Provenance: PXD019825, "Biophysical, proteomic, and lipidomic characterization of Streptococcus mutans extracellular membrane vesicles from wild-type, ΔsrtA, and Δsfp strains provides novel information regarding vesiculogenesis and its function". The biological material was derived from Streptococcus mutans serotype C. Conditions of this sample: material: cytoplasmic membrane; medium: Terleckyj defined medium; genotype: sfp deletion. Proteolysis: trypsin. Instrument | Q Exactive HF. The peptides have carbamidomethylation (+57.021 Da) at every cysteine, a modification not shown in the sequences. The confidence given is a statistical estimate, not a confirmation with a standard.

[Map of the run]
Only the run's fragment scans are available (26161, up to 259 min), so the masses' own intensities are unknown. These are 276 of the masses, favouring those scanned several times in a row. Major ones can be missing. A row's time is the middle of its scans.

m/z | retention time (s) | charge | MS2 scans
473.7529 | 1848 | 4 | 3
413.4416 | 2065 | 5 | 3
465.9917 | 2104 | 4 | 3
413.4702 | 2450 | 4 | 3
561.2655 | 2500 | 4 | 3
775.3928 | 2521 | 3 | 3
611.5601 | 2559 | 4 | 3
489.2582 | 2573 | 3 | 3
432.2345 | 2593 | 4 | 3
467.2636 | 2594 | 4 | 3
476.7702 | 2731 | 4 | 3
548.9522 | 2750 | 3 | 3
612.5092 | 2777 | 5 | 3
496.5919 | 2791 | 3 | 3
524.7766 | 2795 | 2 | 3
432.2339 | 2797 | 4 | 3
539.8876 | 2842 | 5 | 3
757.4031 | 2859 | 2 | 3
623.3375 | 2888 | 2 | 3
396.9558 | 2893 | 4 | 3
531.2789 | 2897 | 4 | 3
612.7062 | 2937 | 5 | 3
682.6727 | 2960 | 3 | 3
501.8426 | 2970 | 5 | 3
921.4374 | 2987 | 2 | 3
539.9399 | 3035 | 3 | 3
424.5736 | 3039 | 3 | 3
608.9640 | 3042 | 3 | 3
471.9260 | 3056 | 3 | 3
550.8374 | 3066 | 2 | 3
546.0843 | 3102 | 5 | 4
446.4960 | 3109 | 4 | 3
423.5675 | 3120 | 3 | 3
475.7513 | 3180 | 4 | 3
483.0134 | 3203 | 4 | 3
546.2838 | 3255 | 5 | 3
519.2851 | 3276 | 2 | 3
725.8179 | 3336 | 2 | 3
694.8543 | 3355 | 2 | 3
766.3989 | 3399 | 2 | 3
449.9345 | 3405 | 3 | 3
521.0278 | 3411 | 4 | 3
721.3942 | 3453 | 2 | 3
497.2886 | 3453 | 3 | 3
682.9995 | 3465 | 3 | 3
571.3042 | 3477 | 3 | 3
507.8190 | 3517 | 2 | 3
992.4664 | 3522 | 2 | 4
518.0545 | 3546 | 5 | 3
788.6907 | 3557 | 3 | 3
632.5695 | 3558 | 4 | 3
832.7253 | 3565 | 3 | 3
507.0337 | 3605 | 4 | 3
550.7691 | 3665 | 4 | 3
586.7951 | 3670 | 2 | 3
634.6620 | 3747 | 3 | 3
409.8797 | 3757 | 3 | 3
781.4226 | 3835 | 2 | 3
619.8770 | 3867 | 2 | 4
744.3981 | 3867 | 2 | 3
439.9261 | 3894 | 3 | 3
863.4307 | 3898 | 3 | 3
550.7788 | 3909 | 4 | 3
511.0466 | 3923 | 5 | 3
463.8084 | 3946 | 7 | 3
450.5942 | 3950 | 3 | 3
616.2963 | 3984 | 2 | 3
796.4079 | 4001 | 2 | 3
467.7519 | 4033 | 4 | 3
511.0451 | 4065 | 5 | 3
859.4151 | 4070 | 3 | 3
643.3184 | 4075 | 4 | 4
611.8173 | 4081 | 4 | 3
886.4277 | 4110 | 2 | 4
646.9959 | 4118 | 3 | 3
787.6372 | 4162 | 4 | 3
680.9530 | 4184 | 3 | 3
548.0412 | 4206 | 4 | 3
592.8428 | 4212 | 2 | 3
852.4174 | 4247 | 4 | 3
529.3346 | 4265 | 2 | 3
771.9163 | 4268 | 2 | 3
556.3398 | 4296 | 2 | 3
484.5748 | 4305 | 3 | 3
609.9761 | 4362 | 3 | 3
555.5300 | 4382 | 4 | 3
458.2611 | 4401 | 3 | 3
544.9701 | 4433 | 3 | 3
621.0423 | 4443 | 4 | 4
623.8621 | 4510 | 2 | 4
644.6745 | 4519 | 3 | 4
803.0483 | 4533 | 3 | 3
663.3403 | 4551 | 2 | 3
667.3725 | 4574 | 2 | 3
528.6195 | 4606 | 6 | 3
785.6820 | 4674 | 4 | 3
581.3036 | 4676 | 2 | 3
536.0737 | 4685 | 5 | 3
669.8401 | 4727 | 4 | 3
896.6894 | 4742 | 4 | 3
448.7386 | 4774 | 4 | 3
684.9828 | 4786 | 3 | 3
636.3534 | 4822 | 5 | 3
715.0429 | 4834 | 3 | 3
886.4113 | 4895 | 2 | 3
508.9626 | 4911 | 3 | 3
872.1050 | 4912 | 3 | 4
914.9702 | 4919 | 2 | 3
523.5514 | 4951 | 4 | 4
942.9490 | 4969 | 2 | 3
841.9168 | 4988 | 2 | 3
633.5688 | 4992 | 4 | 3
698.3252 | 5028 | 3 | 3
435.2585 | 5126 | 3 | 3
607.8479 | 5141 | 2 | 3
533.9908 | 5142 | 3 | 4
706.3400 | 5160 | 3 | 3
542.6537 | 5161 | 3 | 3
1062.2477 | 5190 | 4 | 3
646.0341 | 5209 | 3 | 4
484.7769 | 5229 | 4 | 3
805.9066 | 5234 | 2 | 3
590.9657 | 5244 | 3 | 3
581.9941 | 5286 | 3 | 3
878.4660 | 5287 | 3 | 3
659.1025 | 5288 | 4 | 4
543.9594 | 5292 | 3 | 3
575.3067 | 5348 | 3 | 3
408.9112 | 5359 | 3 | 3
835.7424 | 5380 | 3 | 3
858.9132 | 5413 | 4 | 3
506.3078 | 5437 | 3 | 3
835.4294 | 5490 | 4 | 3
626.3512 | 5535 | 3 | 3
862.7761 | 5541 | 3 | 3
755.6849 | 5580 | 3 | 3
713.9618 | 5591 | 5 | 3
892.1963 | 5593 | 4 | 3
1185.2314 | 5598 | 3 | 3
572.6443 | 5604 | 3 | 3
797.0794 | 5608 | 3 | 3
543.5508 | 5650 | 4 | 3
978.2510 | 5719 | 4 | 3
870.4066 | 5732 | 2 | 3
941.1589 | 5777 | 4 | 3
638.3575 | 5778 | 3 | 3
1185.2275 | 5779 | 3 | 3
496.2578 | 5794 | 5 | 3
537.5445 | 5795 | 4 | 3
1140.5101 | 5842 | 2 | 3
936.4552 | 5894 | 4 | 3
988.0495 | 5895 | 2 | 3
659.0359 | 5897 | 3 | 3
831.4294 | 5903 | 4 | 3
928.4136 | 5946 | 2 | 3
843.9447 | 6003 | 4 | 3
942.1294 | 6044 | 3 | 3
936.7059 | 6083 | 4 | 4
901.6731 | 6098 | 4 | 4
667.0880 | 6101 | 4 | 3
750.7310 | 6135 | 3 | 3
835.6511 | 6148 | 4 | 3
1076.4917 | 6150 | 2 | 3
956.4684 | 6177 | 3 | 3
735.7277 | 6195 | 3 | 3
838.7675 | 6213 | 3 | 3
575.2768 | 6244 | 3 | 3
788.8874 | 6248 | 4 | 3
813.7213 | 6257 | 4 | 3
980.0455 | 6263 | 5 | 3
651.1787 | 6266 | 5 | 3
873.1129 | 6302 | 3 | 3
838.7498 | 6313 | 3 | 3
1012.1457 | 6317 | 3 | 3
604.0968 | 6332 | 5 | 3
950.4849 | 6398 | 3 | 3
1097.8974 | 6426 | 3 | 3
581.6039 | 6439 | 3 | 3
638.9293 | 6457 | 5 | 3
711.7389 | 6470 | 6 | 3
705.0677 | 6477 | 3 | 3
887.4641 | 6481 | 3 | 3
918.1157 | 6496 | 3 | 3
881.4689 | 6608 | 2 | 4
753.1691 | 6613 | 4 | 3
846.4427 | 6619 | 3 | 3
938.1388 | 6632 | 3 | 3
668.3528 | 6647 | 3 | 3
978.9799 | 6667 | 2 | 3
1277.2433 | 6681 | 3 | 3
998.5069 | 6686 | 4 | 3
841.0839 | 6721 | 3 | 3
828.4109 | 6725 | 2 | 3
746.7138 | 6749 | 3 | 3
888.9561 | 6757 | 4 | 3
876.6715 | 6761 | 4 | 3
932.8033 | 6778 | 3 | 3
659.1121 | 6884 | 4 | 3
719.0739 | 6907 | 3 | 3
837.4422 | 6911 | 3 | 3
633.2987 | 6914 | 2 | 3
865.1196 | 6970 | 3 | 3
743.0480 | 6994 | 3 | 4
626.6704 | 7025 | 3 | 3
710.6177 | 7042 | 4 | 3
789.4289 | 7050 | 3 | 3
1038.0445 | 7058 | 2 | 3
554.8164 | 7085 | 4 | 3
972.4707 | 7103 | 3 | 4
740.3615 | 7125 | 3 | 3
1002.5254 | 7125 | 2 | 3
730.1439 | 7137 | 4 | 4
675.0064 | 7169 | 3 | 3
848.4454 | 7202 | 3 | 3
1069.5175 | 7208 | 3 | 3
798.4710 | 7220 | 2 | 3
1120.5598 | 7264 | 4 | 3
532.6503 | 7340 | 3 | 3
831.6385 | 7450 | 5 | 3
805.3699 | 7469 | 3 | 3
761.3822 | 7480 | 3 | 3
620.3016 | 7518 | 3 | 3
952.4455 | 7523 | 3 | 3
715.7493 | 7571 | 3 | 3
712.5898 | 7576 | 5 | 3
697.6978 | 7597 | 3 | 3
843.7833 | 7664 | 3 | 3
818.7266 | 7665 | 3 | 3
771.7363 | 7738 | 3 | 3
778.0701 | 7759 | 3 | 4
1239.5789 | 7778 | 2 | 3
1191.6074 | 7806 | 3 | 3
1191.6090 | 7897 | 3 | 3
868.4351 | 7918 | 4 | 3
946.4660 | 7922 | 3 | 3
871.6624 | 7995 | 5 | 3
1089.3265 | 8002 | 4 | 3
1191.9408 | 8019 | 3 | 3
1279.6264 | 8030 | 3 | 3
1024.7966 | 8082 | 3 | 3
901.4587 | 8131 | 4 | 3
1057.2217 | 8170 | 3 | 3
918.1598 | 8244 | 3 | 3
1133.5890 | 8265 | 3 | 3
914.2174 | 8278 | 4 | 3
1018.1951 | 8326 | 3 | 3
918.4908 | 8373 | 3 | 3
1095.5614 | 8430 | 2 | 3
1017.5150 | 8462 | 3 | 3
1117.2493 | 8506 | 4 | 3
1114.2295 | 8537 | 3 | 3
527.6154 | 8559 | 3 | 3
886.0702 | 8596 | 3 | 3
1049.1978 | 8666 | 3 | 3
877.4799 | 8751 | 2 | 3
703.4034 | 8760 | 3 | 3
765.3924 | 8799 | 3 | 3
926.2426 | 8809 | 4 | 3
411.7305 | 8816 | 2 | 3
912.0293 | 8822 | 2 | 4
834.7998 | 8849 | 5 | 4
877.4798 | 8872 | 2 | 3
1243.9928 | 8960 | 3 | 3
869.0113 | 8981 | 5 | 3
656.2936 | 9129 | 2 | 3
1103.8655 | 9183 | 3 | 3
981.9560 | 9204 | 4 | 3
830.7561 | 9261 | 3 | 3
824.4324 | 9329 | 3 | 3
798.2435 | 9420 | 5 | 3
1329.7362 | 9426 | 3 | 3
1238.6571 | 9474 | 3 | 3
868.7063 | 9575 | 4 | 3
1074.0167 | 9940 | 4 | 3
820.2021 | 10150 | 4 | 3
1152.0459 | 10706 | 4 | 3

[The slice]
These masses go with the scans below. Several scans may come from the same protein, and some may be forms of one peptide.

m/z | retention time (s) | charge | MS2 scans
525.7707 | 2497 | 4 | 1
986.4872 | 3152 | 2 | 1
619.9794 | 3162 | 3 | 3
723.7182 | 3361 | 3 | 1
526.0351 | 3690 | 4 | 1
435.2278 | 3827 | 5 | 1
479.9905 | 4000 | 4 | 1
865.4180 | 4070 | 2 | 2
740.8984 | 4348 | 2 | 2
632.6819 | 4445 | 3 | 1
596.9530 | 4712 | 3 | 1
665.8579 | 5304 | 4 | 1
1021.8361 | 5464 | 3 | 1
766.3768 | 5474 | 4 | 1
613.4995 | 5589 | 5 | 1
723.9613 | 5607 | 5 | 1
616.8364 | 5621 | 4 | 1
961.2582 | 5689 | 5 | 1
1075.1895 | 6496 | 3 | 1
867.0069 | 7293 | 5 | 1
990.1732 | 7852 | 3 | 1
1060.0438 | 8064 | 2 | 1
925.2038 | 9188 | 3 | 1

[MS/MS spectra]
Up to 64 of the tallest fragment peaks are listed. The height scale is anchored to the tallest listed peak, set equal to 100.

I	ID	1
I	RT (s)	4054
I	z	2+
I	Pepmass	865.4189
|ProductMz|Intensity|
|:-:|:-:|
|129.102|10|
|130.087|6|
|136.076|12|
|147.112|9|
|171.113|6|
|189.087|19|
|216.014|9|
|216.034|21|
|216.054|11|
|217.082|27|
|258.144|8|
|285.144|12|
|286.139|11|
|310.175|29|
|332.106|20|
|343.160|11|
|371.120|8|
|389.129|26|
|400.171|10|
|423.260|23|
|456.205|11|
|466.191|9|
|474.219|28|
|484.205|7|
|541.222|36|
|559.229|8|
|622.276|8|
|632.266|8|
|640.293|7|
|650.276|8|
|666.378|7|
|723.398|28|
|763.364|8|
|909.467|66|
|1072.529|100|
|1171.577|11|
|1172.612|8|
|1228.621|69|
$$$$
Matched peaks: y1+ = 147.11, y2+ = 310.18, y3+ = 423.26, y6+ = 666.38, y7+ = 723.40, y9+ = 909.47, y10+ = 1072.53, y11+ = 1171.58, y12+ = 1228.62, b2+ = 217.08, b3+ = 332.11, b4+ = 389.13, b6+ = 559.23, y1-H2O+ = 129.10, y1-NH3+ = 130.09, b4-H2O+ = 371.12, b5-H2O+ = 484.21, b6-H2O+ = 541.22, b7-H2O+ = 640.29, a2+ = 189.09, int GL = 171.11, int DGL = 286.14, int DGLG = 343.16, immonium Y = 136.08
Suggested sequence: SEDGLGVYGEGSGVIYK
Match confidence: 0.99
Close rivals: none close
From: Serine protease HtrA (htrA, Q8DRQ6)

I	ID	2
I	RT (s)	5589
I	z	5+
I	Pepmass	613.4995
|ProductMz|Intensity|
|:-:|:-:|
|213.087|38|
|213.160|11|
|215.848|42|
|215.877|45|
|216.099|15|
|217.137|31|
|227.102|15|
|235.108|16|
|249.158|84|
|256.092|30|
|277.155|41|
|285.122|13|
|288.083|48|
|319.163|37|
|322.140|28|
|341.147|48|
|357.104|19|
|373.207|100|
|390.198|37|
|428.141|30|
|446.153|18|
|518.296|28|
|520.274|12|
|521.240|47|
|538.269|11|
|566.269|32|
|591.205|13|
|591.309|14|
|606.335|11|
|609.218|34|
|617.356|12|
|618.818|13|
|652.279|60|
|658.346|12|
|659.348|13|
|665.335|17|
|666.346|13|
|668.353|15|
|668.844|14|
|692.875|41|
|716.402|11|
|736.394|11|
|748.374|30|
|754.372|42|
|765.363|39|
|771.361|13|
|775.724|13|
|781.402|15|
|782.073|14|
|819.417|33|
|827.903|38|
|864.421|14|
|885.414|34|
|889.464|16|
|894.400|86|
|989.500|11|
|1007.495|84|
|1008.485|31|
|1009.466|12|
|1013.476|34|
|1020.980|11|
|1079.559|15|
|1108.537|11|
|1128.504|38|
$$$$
Matched peaks: y3+ = 319.16, y4+ = 390.20, y5+ = 521.24, y6+ = 652.28, y7+ = 765.36, y8+ = 894.40, y9+ = 1007.50, y20+++ = 748.37, y21+++ = 781.40, b3+ = 288.08, b5+ = 446.15, b6+ = 609.22, b4-H2O+ = 357.10, b5-H2O+ = 428.14, b6-H2O+ = 591.21, int SAY = 322.14
Suggested sequence: DGDSAYLVTNNHVVKDAEKLEIMMAN(deam)GK
Match confidence: 0.85
Close rivals: something unlisted (0.15)
From: Serine protease HtrA (htrA, Q8DRQ6)

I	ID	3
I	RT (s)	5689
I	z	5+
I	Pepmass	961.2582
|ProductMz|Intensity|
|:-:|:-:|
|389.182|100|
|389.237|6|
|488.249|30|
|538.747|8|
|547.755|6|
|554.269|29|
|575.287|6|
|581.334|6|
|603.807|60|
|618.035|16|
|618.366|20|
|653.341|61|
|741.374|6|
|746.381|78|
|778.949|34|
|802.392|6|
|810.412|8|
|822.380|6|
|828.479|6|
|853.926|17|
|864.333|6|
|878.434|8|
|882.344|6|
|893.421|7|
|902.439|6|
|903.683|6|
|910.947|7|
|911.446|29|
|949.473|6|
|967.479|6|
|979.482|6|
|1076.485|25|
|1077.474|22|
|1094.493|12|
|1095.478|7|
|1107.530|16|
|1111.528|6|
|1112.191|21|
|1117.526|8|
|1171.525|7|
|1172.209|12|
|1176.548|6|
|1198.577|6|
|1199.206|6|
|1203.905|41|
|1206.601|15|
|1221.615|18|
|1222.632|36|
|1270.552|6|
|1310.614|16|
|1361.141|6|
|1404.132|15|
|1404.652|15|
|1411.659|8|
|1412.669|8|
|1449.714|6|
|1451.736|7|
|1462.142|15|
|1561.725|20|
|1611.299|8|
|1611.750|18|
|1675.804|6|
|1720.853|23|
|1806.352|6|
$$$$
Matched peaks: none made
Suggested sequence: unidentified

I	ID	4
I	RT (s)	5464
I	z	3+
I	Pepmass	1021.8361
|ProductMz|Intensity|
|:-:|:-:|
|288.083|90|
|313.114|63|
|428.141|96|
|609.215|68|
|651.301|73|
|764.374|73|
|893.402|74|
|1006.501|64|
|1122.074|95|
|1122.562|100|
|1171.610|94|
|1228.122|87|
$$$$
Matched peaks: y6+ = 651.30, y7+ = 764.37, y9+ = 1006.50, y20++ = 1122.07, y21++ = 1171.61, y22++ = 1228.12, b3+ = 288.08, b6+ = 609.22, b5-H2O+ = 428.14
Suggested sequence: DGDSAYLVTN(deam)NHVVKDAEKLEIMMANGK
Match confidence: 0.40
Close rivals: DGDSAYLVTNN(deam)HVVKDAEKLEIMMANGK (0.40); DGDSAYLVTNNHVVKDAEKLEIMMANGK as its M+1 isotope (0.10)
The 1 Da shift has two readings: isotope or deamidation.
From: Serine protease HtrA (htrA, Q8DRQ6)

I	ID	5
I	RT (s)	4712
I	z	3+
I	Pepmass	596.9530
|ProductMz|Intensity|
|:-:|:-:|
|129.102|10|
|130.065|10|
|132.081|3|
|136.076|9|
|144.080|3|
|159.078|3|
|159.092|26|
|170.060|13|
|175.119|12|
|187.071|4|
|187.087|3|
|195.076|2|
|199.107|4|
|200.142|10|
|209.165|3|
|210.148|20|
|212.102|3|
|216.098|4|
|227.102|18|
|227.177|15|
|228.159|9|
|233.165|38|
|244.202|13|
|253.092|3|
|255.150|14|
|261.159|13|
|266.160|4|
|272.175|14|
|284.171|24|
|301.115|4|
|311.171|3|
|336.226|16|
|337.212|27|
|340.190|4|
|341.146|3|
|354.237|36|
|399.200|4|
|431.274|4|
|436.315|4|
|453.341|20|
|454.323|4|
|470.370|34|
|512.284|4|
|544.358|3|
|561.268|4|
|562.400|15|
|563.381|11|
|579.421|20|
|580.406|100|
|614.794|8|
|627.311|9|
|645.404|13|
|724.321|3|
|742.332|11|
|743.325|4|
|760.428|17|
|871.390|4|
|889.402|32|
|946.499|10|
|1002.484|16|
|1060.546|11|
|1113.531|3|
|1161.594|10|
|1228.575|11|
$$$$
Matched peaks: y2+ = 284.17, y3+ = 399.20, y4+ = 512.28, y5+ = 627.31, y6+ = 742.33, y7+ = 889.40, y8+ = 1002.48, y10+ = 1228.58, y10++ = 614.79, b2+ = 261.16, b5+ = 561.27, y1-H2O+ = 129.10, y2-H2O+ = 266.16, y6-H2O+ = 724.32, y7-H2O+ = 871.39, y9-H2O+ = 1113.53, a2+ = 233.17, int ADN = 301.12, int NPE = 341.15
Suggested sequence: FLADNPEIFDDIDHK
Match confidence: 0.99
Close rivals: none close
From: Protein RecA (recA, P27624)
Probably co-isolated: WLGGTLTNWDTIQKR [z=3] - y1+ = 175.12, y3+ = 431.27, y4+ = 544.36, y5+ = 645.40, y6+ = 760.43, y8+ = 1060.55, y9+ = 1161.59

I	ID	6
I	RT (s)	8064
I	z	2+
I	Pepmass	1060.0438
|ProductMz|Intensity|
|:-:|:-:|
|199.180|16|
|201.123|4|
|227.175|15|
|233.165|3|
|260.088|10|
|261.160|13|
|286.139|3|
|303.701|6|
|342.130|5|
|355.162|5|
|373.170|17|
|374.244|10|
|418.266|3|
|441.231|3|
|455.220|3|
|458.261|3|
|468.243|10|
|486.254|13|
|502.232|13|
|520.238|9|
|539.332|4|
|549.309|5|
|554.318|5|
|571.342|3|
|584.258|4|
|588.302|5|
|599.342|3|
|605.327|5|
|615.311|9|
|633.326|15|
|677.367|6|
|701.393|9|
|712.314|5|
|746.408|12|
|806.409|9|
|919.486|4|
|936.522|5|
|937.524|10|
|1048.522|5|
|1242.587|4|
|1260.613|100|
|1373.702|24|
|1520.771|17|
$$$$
Matched peaks: y4+ = 418.27, y5+ = 549.31, y6+ = 677.37, y7+ = 806.41, y8+ = 919.49, y9+ = 1048.52, y11+ = 1260.61, y12+ = 1373.70, y13+ = 1520.77, b2+ = 227.18, b5+ = 486.25, b6+ = 599.34, b7+ = 746.41, y11-H2O+ = 1242.59, b5-H2O+ = 468.24, a2+ = 199.18, a5+ = 458.26, a6+ = 571.34, int LS = 201.12, int LF-CO = 233.17, int SGD = 260.09, int LF = 261.16, int GDL = 286.14, int PDE = 342.13, int LSGD = 373.17, int LFL = 374.24, int IEQM = 502.23, int PDEIE = 584.26, int PDEIEQ = 712.31
Suggested sequence: LLSGDLFLPDEIEQMTGIK
Match confidence: 0.90
Close rivals: none close
From: Bifunctional ligase/repressor BirA (birA, A0AAX1K3C0)

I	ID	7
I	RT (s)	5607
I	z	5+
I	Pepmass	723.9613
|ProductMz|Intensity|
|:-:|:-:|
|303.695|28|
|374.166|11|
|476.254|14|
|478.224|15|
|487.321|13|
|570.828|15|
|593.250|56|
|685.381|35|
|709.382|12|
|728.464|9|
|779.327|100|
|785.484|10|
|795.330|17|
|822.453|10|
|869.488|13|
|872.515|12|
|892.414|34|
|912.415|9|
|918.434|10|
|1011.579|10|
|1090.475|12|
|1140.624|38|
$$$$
Matched peaks: y4+ = 487.32, y7+ = 728.46, y8+ = 785.48, y9+ = 872.52, y12+ = 1140.62, int STNA = 374.17
Suggested sequence: TVTSQNEN(deam)GETISTNAIQTDAAINPGNSGGALINIK as its M+1 isotope
Match confidence: 0.35
Close rivals: TVTSQNENGETISTN(deam)AIQTDAAINPGNSGGALINIK as its M+1 isotope (0.05); TVTSQN(deam)ENGETISTNAIQTDAAINPGNSGGALINIK as its M+1 isotope (0.05); TVTSQNENGETISTNAIQTDAAIN(deam)PGNSGGALINIK as its M+1 isotope (0.05); something unlisted (0.50)
From: Serine protease HtrA (htrA, Q8DRQ6), if the peptide is right

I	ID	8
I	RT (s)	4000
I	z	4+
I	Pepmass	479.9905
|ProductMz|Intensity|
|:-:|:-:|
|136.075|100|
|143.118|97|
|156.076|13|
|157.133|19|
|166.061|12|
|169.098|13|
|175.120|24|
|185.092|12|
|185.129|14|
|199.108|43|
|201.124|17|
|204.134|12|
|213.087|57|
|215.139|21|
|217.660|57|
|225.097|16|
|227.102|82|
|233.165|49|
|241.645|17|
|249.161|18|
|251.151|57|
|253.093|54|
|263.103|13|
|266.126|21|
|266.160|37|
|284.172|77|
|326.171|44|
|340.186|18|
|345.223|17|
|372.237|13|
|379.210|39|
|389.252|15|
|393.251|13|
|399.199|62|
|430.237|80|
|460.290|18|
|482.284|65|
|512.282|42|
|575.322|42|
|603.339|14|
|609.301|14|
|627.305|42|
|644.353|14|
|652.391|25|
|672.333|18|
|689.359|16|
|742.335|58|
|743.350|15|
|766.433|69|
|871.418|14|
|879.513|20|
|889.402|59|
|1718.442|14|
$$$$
Against scan 5, the neutral mass is about 128.10 Da heavier. Shared peaks include that scan's y2+, y3+, y4+, y5+, y6+ and y7+. Moved by the same mass: that scan's b2+ to 389.25 (b3+ here), b5+ to 689.36 (b6+ here).
Matched peaks: y2+ = 284.17, y3+ = 399.20, y4+ = 512.28, y5+ = 627.31, y6+ = 742.34, y7+ = 889.40, b3+ = 389.25, b4+ = 460.29, b5+ = 575.32, b6+ = 689.36, y2-H2O+ = 266.16, y5-H2O+ = 609.30, b6-NH3+ = 672.33, int PEI = 340.19
Suggested sequence: KFLADNPEIFDDIDHK
Match confidence: 0.99
Close rivals: none close
From: Protein RecA (recA, P27624)
Probably co-isolated: GLIHQPNTSKLPDLINGIHAVR [z=5] - y1+ = 175.12, y3+ = 345.22, y4+ = 482.28, y6+ = 652.39, y7+ = 766.43, y8+ = 879.51

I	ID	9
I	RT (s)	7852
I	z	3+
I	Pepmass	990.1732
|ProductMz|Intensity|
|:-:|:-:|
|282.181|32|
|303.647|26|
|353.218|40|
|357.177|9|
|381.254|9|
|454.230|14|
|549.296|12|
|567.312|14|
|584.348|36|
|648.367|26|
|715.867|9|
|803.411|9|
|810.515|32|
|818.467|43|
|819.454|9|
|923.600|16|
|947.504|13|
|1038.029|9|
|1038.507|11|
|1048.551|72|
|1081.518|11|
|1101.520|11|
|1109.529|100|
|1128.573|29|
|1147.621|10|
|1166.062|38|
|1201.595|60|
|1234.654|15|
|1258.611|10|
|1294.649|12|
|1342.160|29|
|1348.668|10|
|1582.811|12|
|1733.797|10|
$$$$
Matched peaks: y5+ = 549.30, y6+ = 648.37, y8+ = 818.47, y9+ = 947.50, y10+ = 1048.55, y11+ = 1147.62, y12+ = 1234.65, y15+ = 1582.81, y22++ = 1109.53, y23++ = 1166.06, y24++ = 1201.60, y27++ = 1342.16, b5+ = 454.23, b6+ = 567.31, int PAI = 282.18, int PAIA = 353.22
Suggested sequence: VGEPAIAIGSPLGSDYANSVTEGIVSSLSR plus a sodium ion in place of a proton (+21.982 Da), site not determined
Match confidence: 0.40
Close rivals: something unlisted (0.60)
From: Serine protease HtrA (htrA, Q8DRQ6), if the peptide is right

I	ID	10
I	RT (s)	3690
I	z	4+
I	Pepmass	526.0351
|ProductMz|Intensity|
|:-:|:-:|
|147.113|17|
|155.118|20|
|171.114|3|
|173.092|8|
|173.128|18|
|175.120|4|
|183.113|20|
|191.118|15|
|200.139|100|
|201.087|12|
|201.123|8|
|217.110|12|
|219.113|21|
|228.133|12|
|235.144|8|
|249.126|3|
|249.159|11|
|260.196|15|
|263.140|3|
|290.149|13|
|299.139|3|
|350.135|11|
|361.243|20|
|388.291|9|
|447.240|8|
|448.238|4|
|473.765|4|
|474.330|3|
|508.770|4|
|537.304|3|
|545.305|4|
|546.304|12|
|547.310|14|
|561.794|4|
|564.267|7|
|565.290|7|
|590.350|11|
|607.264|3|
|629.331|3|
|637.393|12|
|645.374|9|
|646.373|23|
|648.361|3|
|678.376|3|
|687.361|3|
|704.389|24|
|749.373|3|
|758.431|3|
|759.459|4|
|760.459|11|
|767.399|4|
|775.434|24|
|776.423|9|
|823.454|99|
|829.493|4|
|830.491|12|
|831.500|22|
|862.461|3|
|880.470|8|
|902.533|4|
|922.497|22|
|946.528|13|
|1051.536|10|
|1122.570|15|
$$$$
Matched peaks: y1+ = 147.11, y2+ = 260.20, y3+ = 388.29, y5+ = 590.35, y6+ = 704.39, y7+ = 775.43, y8+ = 922.50, y9+ = 1051.54, y10+ = 1122.57, y10++ = 561.79, b2+ = 201.12, b6+ = 678.38, b8+ = 880.47, y6-NH3+ = 687.36, b2-H2O+ = 183.11, b8-H2O+ = 862.46, a2+ = 173.13
Suggested sequence: ISSKYVTTVAEFANSDKIK
Match confidence: 0.99
Close rivals: none close
From: Serine protease HtrA (htrA, Q8DRQ6)

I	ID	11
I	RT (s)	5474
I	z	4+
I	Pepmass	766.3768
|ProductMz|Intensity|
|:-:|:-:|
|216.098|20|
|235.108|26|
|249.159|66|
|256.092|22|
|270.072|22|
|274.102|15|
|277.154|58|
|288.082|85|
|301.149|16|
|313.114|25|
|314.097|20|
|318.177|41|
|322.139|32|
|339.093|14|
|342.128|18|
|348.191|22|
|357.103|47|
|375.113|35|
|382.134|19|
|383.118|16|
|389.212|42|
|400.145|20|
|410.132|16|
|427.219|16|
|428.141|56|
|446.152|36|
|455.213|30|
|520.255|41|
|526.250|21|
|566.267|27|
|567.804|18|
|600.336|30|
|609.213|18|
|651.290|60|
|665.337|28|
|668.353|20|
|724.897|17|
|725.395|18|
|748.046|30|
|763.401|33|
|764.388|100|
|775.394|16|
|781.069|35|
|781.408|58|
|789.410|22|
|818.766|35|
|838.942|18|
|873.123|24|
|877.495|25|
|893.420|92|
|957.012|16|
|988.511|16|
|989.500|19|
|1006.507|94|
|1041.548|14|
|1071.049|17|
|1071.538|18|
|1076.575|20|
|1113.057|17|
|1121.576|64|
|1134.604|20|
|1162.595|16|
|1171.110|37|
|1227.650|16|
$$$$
Compared with scan 2, this peptide measures about 0.98 Da lighter. The peaks in common include that scan's b3+, b5+ and b6+. Shifted by that mass: that scan's y3+ to 318.18, y4+ to 389.21, y5+ to 520.26, y6+ to 651.29, y7+ to 764.39.
Matched peaks: y3+ = 318.18, y4+ = 389.21, y5+ = 520.26, y6+ = 651.29, y7+ = 764.39, y8+ = 893.42, y9+ = 1006.51, y10+ = 1134.60, y10++ = 567.80, y14++ = 789.41, y15++ = 838.94, y17++ = 957.01, y19++ = 1071.05, y20++ = 1121.58, y20+++ = 748.05, y21++ = 1171.11, y21+++ = 781.07, y22++ = 1227.65, y22+++ = 818.77, y23+++ = 873.12, b3+ = 288.08, b4+ = 375.11, b5+ = 446.15, b6+ = 609.21, y3-NH3+ = 301.15, y9-H2O+ = 988.51, y20-NH3++ = 1113.06, y21-NH3++ = 1162.60, b3-H2O+ = 270.07, b4-H2O+ = 357.10, b5-H2O+ = 428.14, int TN = 216.10, int AY = 235.11, int YL-CO = 249.16, int DSA-H2O = 256.09, int DSA = 274.10, int YL = 277.15, int SAY = 322.14, int AYL = 348.19, y21+++ M+1 = 781.41
Suggested sequence: DGDSAYLVTNNHVVKDAEKLEIMMANGK
Match confidence: 0.99
Close rivals: none close
From: Serine protease HtrA (htrA, Q8DRQ6)

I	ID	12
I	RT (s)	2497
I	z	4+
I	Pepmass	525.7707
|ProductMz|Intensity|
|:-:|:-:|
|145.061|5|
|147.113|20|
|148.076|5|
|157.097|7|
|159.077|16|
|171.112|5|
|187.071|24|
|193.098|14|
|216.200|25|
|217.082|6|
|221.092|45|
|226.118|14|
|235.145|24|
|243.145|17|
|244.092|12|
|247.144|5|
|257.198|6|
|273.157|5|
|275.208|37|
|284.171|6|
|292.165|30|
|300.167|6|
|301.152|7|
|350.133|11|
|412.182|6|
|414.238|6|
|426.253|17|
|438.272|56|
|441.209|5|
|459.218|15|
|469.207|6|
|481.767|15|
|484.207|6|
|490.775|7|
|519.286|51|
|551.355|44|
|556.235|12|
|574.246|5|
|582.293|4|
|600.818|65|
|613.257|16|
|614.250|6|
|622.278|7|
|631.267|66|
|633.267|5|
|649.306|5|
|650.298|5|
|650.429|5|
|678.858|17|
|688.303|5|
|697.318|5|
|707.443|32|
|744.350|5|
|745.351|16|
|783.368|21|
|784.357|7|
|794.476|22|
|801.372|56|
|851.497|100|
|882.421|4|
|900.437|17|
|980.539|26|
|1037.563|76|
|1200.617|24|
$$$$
Matched peaks: y1+ = 147.11, y2+ = 275.21, y3+ = 438.27, y4+ = 551.36, y5+ = 650.43, y6+ = 707.44, y7+ = 794.48, y8+ = 851.50, y8++ = 426.25, y9+ = 980.54, y9++ = 490.78, y10+ = 1037.56, y10++ = 519.29, y11+ = 1200.62, y11++ = 600.82, y13++ = 678.86, b2+ = 243.15, b4+ = 459.22, b5+ = 574.25, b6+ = 631.27, b7+ = 744.35, b8+ = 801.37, b9+ = 900.44, b14++ = 697.32, y2-H2O+ = 257.20, y9-H2O++ = 481.77, b2-NH3+ = 226.12, b4-H2O+ = 441.21, b5-H2O+ = 556.24, b6-H2O+ = 613.26, b8-H2O+ = 783.37, b9-H2O+ = 882.42, b14-H2O++ = 688.30, int GS = 145.06, int GV = 157.10, int GE-CO = 159.08, int GL = 171.11, int GE = 187.07, int YG-CO = 193.10, int SE = 217.08, int YG = 221.09, int GEG = 244.09, int YK = 292.17, int GSGV = 301.15, int YGE = 350.13
Suggested sequence: NKSEDGLGVYGEGSGVIYKK
Match confidence: 0.99
Close rivals: none close
From: Serine protease HtrA (htrA, Q8DRQ6)

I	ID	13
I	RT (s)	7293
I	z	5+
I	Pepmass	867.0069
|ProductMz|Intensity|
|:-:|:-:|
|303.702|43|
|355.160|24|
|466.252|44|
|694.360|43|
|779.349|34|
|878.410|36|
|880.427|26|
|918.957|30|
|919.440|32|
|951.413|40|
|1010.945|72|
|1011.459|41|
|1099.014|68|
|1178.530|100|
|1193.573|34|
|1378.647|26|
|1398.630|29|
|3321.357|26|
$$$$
Matched peaks: none made
Suggested sequence: unassigned

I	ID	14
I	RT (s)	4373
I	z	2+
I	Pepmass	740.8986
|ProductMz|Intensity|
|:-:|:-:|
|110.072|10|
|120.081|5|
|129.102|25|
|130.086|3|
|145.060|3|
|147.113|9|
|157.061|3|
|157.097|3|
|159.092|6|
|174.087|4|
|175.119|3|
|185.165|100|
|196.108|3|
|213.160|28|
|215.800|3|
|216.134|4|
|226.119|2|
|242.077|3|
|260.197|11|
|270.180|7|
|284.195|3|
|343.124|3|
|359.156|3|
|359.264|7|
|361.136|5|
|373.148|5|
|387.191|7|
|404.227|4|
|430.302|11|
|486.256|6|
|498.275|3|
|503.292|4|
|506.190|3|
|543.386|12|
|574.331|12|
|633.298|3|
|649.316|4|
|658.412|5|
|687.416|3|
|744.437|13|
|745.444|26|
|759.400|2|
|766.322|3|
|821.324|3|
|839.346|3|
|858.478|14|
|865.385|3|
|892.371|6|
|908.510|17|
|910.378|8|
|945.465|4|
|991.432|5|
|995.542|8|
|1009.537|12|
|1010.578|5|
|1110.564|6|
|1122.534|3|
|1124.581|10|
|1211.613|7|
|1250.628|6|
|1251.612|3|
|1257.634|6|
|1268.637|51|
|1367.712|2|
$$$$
Matched peaks: y1+ = 147.11, y2+ = 260.20, y3+ = 359.26, y4+ = 430.30, y5+ = 543.39, y6+ = 658.41, y7+ = 745.44, y8+ = 908.51, y10+ = 1124.58, y11+ = 1211.61, y12+ = 1268.64, y13+ = 1367.71, b2+ = 213.16, b3+ = 270.18, b11+ = 1122.53, y1-H2O+ = 129.10, y1-NH3+ = 130.09, y12-H2O+ = 1250.63, y12-NH3+ = 1251.61, a2+ = 185.17, int GS = 145.06, int VG = 157.10, int LAV = 284.20, int VGSD = 359.16, int GSDT = 361.14
Suggested sequence: LVGSDTYSDLAVIK
Match confidence: 0.99
Close rivals: none close
From: Serine protease HtrA (htrA, Q8DRQ6)
Probably co-isolated: NSKGEWFLFDHNGIAVTGAR [z=3] - y1+ = 175.12, y4+ = 404.23, y5+ = 503.29, y6+ = 574.33, y7+ = 687.42, y8+ = 744.44, y9+ = 858.48, y10+ = 995.54, y11+ = 1110.56, y12+ = 1257.63

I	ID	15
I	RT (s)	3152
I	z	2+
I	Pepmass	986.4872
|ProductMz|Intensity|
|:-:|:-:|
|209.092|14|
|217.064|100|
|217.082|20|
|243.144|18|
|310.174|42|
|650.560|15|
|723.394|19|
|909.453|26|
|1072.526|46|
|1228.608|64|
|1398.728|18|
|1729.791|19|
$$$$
Against scan 12, this peptide measures about 128.09 Da lighter. Recurring here: scan 12's b2+. Shifted by that mass: scan 12's y3+ to 310.17 (y2+ here), y8+ to 723.39 (y7+ here), y10+ to 909.45 (y9+ here), y11+ to 1072.53 (y10+ here).
Matched peaks: y2+ = 310.17, y7+ = 723.39, y9+ = 909.45, y10+ = 1072.53, y12+ = 1228.61, y14+ = 1398.73, y17+ = 1729.79, b2+ = 243.14, int SE = 217.08
Suggested sequence: NKSEDGLGVYGEGSGVIYK
Match confidence: 0.90
Close rivals: none close
From: Serine protease HtrA (htrA, Q8DRQ6)

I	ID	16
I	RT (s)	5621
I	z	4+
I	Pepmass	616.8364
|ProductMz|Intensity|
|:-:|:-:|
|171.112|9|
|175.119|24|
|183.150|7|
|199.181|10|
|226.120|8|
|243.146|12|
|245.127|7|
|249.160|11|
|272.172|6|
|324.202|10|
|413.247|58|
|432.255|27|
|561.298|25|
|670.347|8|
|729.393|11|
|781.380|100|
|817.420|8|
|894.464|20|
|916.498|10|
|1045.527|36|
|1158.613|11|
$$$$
Matched peaks: y1+ = 175.12, y4+ = 432.26, y5+ = 561.30, y7+ = 781.38, y8+ = 894.46, b2+ = 243.15, b4+ = 413.25, b13++ = 729.39, y2-NH3+ = 245.13, b2-NH3+ = 226.12, b3-H2O+ = 324.20, int VA = 171.11
Suggested sequence: NKVAPPFKEAFVEIIYGEGISR
Match confidence: 0.90
Close rivals: none close
From: Protein RecA (recA, P27624)

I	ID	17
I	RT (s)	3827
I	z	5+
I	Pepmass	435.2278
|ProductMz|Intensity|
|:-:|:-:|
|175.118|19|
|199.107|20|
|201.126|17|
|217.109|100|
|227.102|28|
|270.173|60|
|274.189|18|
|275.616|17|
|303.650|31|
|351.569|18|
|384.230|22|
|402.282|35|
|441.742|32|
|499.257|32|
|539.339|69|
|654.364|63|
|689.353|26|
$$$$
Compared with scan 8, the neutral mass is about 255.17 Da heavier. The peaks in common include scan 8's b6+. Shifted by that mass: that scan's y2+ to 539.34 (y4+ here), y3+ to 654.36 (y5+ here).
Matched peaks: y1+ = 175.12, y2+ = 274.19, y3+ = 402.28, y4+ = 539.34, y4++ = 270.17, y5+ = 654.36, y6++ = 384.23, y7++ = 441.74, y8++ = 499.26, b6+ = 689.35, int PE-CO = 199.11, int PE = 227.10
Suggested sequence: KFLADNPEIFDDIDHKVR
Match confidence: 0.99
Close rivals: none close
From: Protein RecA (recA, P27624)

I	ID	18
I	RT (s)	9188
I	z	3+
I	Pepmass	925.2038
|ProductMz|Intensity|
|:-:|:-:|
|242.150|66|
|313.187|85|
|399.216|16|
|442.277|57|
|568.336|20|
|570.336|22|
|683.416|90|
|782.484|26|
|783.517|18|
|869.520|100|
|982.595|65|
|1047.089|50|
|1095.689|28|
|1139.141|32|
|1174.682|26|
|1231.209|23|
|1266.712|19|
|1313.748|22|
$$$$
Matched peaks: y4+ = 442.28, y5+ = 570.34, y6+ = 683.42, y7+ = 782.48, y8+ = 869.52, y9+ = 982.60, y10+ = 1095.69, y12+ = 1313.75, y19++ = 1047.09, y21++ = 1139.14, y22++ = 1174.68, y23++ = 1231.21, y24++ = 1266.71, b2+ = 242.15, b3+ = 313.19, b6+ = 568.34
Suggested sequence: IQALAALPNREGLLSMLLSVLQAPVR
Match confidence: 0.99
Close rivals: none close
From: Large ribosomal subunit protein uL10 (rplJ, Q8DUH2)

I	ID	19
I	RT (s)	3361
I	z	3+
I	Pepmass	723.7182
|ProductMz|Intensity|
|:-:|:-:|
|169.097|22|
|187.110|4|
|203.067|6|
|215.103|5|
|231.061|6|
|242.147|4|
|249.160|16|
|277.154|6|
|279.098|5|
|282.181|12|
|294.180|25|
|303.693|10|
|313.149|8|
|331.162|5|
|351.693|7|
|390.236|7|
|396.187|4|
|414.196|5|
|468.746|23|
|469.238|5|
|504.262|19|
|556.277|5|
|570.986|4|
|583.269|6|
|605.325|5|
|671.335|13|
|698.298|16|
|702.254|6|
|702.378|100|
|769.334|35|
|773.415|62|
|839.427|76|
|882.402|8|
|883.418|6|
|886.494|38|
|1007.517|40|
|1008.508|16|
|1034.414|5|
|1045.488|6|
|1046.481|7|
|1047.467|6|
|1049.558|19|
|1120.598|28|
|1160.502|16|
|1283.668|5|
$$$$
Matched peaks: y4+ = 390.24, y6+ = 605.33, y7+ = 702.38, y7++ = 351.69, y8+ = 773.42, y9+ = 886.49, y10+ = 1049.56, b3+ = 242.15, b7+ = 671.34, b9+ = 839.43, b10++ = 468.75, b11+ = 1007.52, b11++ = 504.26, b12+ = 1120.60, b13+ = 1283.67, y4-NH3++ = 187.11, int PA = 169.10, int LY-CO = 249.16, int LY = 277.15, int PAL = 282.18, int PSQ = 313.15, int PSQT = 414.20
Suggested sequence: AGIEKGDPAPALYLAPSQTAAK
Match confidence: 0.90
Close rivals: none close
From: Bifunctional ligase/repressor BirA (birA, A0AAX1K3C0)

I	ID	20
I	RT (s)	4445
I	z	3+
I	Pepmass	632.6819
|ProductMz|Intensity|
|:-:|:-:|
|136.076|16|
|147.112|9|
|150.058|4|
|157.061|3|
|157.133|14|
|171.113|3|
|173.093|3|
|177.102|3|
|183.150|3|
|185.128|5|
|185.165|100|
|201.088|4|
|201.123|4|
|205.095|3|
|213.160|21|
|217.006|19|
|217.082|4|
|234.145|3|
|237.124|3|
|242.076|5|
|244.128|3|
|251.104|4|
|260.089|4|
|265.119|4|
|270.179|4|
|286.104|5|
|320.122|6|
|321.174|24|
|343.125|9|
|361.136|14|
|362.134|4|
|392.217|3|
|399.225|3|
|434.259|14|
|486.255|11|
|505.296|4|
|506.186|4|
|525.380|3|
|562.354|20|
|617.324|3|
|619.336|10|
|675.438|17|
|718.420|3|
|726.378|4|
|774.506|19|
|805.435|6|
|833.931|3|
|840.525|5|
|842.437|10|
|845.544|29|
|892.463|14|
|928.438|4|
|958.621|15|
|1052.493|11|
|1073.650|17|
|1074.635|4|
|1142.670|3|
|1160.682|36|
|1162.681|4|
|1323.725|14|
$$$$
Against scan 14, this peptide measures about 415.24 Da heavier. Shared peaks include scan 14's b2+, b3+ and y1+. Moved by the same mass: scan 14's y2+ to 675.44 (y6+ here), y3+ to 774.51 (y7+ here), y4+ to 845.54 (y8+ here), y5+ to 958.62 (y9+ here), y6+ to 1073.65 (y10+ here).
Matched peaks: y1+ = 147.11, y2+ = 234.15, y3+ = 321.17, y4+ = 434.26, y5+ = 562.35, y6+ = 675.44, y7+ = 774.51, y8+ = 845.54, y9+ = 958.62, y10+ = 1073.65, y11+ = 1160.68, y16++ = 842.44, b2+ = 213.16, b3+ = 270.18, y11-H2O+ = 1142.67, y16-NH3++ = 833.93, a2+ = 185.17, int AV = 171.11, int IS = 201.12, int DT = 217.08, int TY-CO = 237.12, int GSD-H2O = 242.08, int VGS = 244.13, int GSD = 260.09, int TY = 265.12, int GSDT = 361.14, int DLAV = 399.23, immonium Y = 136.08
Suggested sequence: LVGSDTYSDLAVIKISSK
Match confidence: 0.99
Close rivals: none close
From: Serine protease HtrA (htrA, Q8DRQ6)
Probably co-isolated: ALAETDFVCSSVNIGSTK [z=3] - b2+ = 185.13, b5+ = 486.26, y5+ = 505.30, y6+ = 619.34, y8+ = 805.44, y10+ = 1052.49

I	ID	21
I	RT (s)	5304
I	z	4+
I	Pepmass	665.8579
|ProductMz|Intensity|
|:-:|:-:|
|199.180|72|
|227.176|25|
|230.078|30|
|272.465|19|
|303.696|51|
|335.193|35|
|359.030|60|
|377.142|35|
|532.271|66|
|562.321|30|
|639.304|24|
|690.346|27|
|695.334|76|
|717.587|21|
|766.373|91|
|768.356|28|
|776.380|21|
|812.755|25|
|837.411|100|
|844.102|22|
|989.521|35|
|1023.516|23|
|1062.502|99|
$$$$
Matched peaks: y3+ = 335.19, y6+ = 562.32, y11+ = 989.52, b2+ = 227.18, a2+ = 199.18
Suggested sequence: IINDFAKDAEALEIKGGAIEGAVSTK
Match confidence: 0.60
Close rivals: something unlisted (0.40)
From: Large ribosomal subunit protein uL10 (rplJ, Q8DUH2), if the peptide is right
Probably co-isolated: IGYNLELSGDVAAYGQAEK [z=3] - y5+ = 532.27, b6+ = 690.35, y6+ = 695.33, y7+ = 766.37, y8+ = 837.41

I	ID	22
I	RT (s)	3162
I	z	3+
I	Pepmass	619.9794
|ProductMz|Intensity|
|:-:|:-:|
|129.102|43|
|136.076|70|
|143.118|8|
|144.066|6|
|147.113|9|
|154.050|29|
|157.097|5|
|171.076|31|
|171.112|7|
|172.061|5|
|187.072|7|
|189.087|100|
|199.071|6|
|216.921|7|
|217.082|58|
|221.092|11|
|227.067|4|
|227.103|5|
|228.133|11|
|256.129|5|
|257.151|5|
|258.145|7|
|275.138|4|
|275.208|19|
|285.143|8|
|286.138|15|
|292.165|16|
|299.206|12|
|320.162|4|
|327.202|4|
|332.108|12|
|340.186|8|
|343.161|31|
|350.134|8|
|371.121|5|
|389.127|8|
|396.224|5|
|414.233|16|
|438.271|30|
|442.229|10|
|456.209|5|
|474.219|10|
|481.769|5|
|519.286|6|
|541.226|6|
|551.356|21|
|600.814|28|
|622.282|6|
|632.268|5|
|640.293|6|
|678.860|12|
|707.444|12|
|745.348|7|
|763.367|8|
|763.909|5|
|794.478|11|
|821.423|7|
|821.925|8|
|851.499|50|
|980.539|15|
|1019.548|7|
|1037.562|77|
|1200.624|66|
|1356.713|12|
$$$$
Compared with scan 1, the neutral mass is about 128.09 Da heavier. Recurring here: scan 1's b2+, b3+, b4+ and y1+. Moved by the same mass: scan 1's y2+ to 438.27 (y3+ here), y3+ to 551.36 (y4+ here), y6+ to 794.48 (y7+ here), y7+ to 851.50 (y8+ here), y9+ to 1037.56 (y10+ here).
Matched peaks: y1+ = 147.11, y2+ = 275.21, y3+ = 438.27, y4+ = 551.36, y6+ = 707.44, y7+ = 794.48, y8+ = 851.50, y9+ = 980.54, y10+ = 1037.56, y10++ = 519.29, y11+ = 1200.62, y11++ = 600.81, y13+ = 1356.71, y13++ = 678.86, y15++ = 763.91, y16++ = 821.42, b2+ = 217.08, b3+ = 332.11, b4+ = 389.13, y1-H2O+ = 129.10, y9-H2O++ = 481.77, y10-H2O+ = 1019.55, b2-H2O+ = 199.07, b4-H2O+ = 371.12, b6-H2O+ = 541.23, b7-H2O+ = 640.29, a2+ = 189.09, int GL-CO = 143.12, int GV = 157.10, int GL = 171.11, int GE = 187.07, int YG = 221.09, int GLG = 228.13, int DGL = 286.14, int YK = 292.17, int GVY = 320.16, int GLGV = 327.20, int DGLG = 343.16, int YGE = 350.13, immonium Y = 136.08, y16++ M+1 = 821.93
Suggested sequence: SEDGLGVYGEGSGVIYKK
Match confidence: 0.99
Close rivals: none close
From: Serine protease HtrA (htrA, Q8DRQ6)

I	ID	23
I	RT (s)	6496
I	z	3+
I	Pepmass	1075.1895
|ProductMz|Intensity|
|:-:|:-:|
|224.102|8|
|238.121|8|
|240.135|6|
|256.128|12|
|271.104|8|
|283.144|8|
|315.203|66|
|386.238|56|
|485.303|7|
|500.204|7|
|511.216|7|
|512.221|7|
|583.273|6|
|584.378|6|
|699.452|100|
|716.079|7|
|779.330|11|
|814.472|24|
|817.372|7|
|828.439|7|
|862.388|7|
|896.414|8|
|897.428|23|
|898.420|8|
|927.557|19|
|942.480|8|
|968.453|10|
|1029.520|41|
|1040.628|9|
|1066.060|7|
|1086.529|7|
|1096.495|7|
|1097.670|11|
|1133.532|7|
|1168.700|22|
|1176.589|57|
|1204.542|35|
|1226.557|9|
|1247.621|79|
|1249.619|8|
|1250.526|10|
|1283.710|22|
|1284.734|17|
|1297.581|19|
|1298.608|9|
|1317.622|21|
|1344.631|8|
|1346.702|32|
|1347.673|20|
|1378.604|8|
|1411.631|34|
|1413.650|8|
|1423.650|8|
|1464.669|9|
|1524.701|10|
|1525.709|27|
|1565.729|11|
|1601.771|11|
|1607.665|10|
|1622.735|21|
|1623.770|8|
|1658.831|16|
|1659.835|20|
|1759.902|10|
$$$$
Matched peaks: y3+ = 315.20, y4+ = 386.24, y5+ = 485.30, y6+ = 584.38, y8+ = 828.44, y9+ = 942.48, y10+ = 1029.52, y11+ = 1176.59, y12+ = 1247.62, y13+ = 1346.70, y17+ = 1658.83, y18+ = 1759.90, b12+ = 1204.54, b13+ = 1317.62, b15+ = 1565.73, b6-NH3++ = 256.13, int APA = 240.14, y17+ M+1 = 1659.84
Suggested sequence: AAEKAGLEGFDDIFTGPSAVAFSNEDVVAPAK
Match confidence: 0.90
Close rivals: none close
From: Large ribosomal subunit protein uL10 (rplJ, Q8DUH2)

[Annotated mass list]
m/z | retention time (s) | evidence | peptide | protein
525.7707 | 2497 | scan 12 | NKSEDGLGVYGEGSGVIYKK | htrA
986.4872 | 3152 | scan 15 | NKSEDGLGVYGEGSGVIYK | htrA
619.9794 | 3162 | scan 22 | SEDGLGVYGEGSGVIYKK | htrA
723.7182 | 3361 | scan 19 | AGIEKGDPAPALYLAPSQTAAK | birA
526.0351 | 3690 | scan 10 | ISSKYVTTVAEFANSDKIK | htrA
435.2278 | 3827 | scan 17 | KFLADNPEIFDDIDHKVR | recA
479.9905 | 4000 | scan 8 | KFLADNPEIFDDIDHK | recA
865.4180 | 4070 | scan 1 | SEDGLGVYGEGSGVIYK | htrA
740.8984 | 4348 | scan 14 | LVGSDTYSDLAVIK | htrA
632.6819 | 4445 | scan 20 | LVGSDTYSDLAVIKISSK | htrA
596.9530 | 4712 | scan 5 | FLADNPEIFDDIDHK | recA
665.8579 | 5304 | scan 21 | IINDFAKDAEALEIKGGAIEGAVSTK (uncertain) | rplJ, if the peptide is right
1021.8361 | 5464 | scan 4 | DGDSAYLVTN(deam)NHVVKDAEKLEIMMANGK (uncertain) | htrA
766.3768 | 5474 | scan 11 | DGDSAYLVTNNHVVKDAEKLEIMMANGK | htrA
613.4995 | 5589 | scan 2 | DGDSAYLVTNNHVVKDAEKLEIMMAN(deam)GK | htrA
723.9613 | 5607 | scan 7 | TVTSQNEN(deam)GETISTNAIQTDAAINPGNSGGALINIK as its M+1 isotope (only a guess) | htrA, if the peptide is right
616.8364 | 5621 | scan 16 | NKVAPPFKEAFVEIIYGEGISR | recA
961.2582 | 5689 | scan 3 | unknown | -
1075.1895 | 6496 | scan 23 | AAEKAGLEGFDDIFTGPSAVAFSNEDVVAPAK | rplJ
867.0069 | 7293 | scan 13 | unknown | -
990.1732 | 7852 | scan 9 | VGEPAIAIGSPLGSDYANSVTEGIVSSLSR + a sodium ion in place of a proton (+21.982 Da) (site open) (only a guess) | htrA, if the peptide is right
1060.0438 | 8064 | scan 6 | LLSGDLFLPDEIEQMTGIK | birA
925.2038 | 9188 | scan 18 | IQALAALPNREGLLSMLLSVLQAPVR | rplJ

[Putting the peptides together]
- Scans 1, 2, 4, 10, 11, 12, 14, 15, 20 and 22: 8 peptides of Serine protease HtrA (htrA, Q8DRQ6). These scans cover residues 96-143 and 149-181 of its 402 residues. Scans 7 and 9 may belong here too.
- Scans 5, 8, 16 and 17: 4 peptides of Protein RecA (recA, P27624). These scans cover residues 266-287 and 324-341 of its 383 residues.
- Scans 6 and 19: 2 peptides of Bifunctional ligase/repressor BirA (birA, A0AAX1K3C0). These scans cover residues 58-76 and 92-113 of its 311 residues.
- Scans 18 and 23: 2 peptides of Large ribosomal subunit protein uL10 (rplJ, Q8DUH2). These scans cover residues 64-95 and 124-149 of its 167 residues. Scan 21 may belong here too.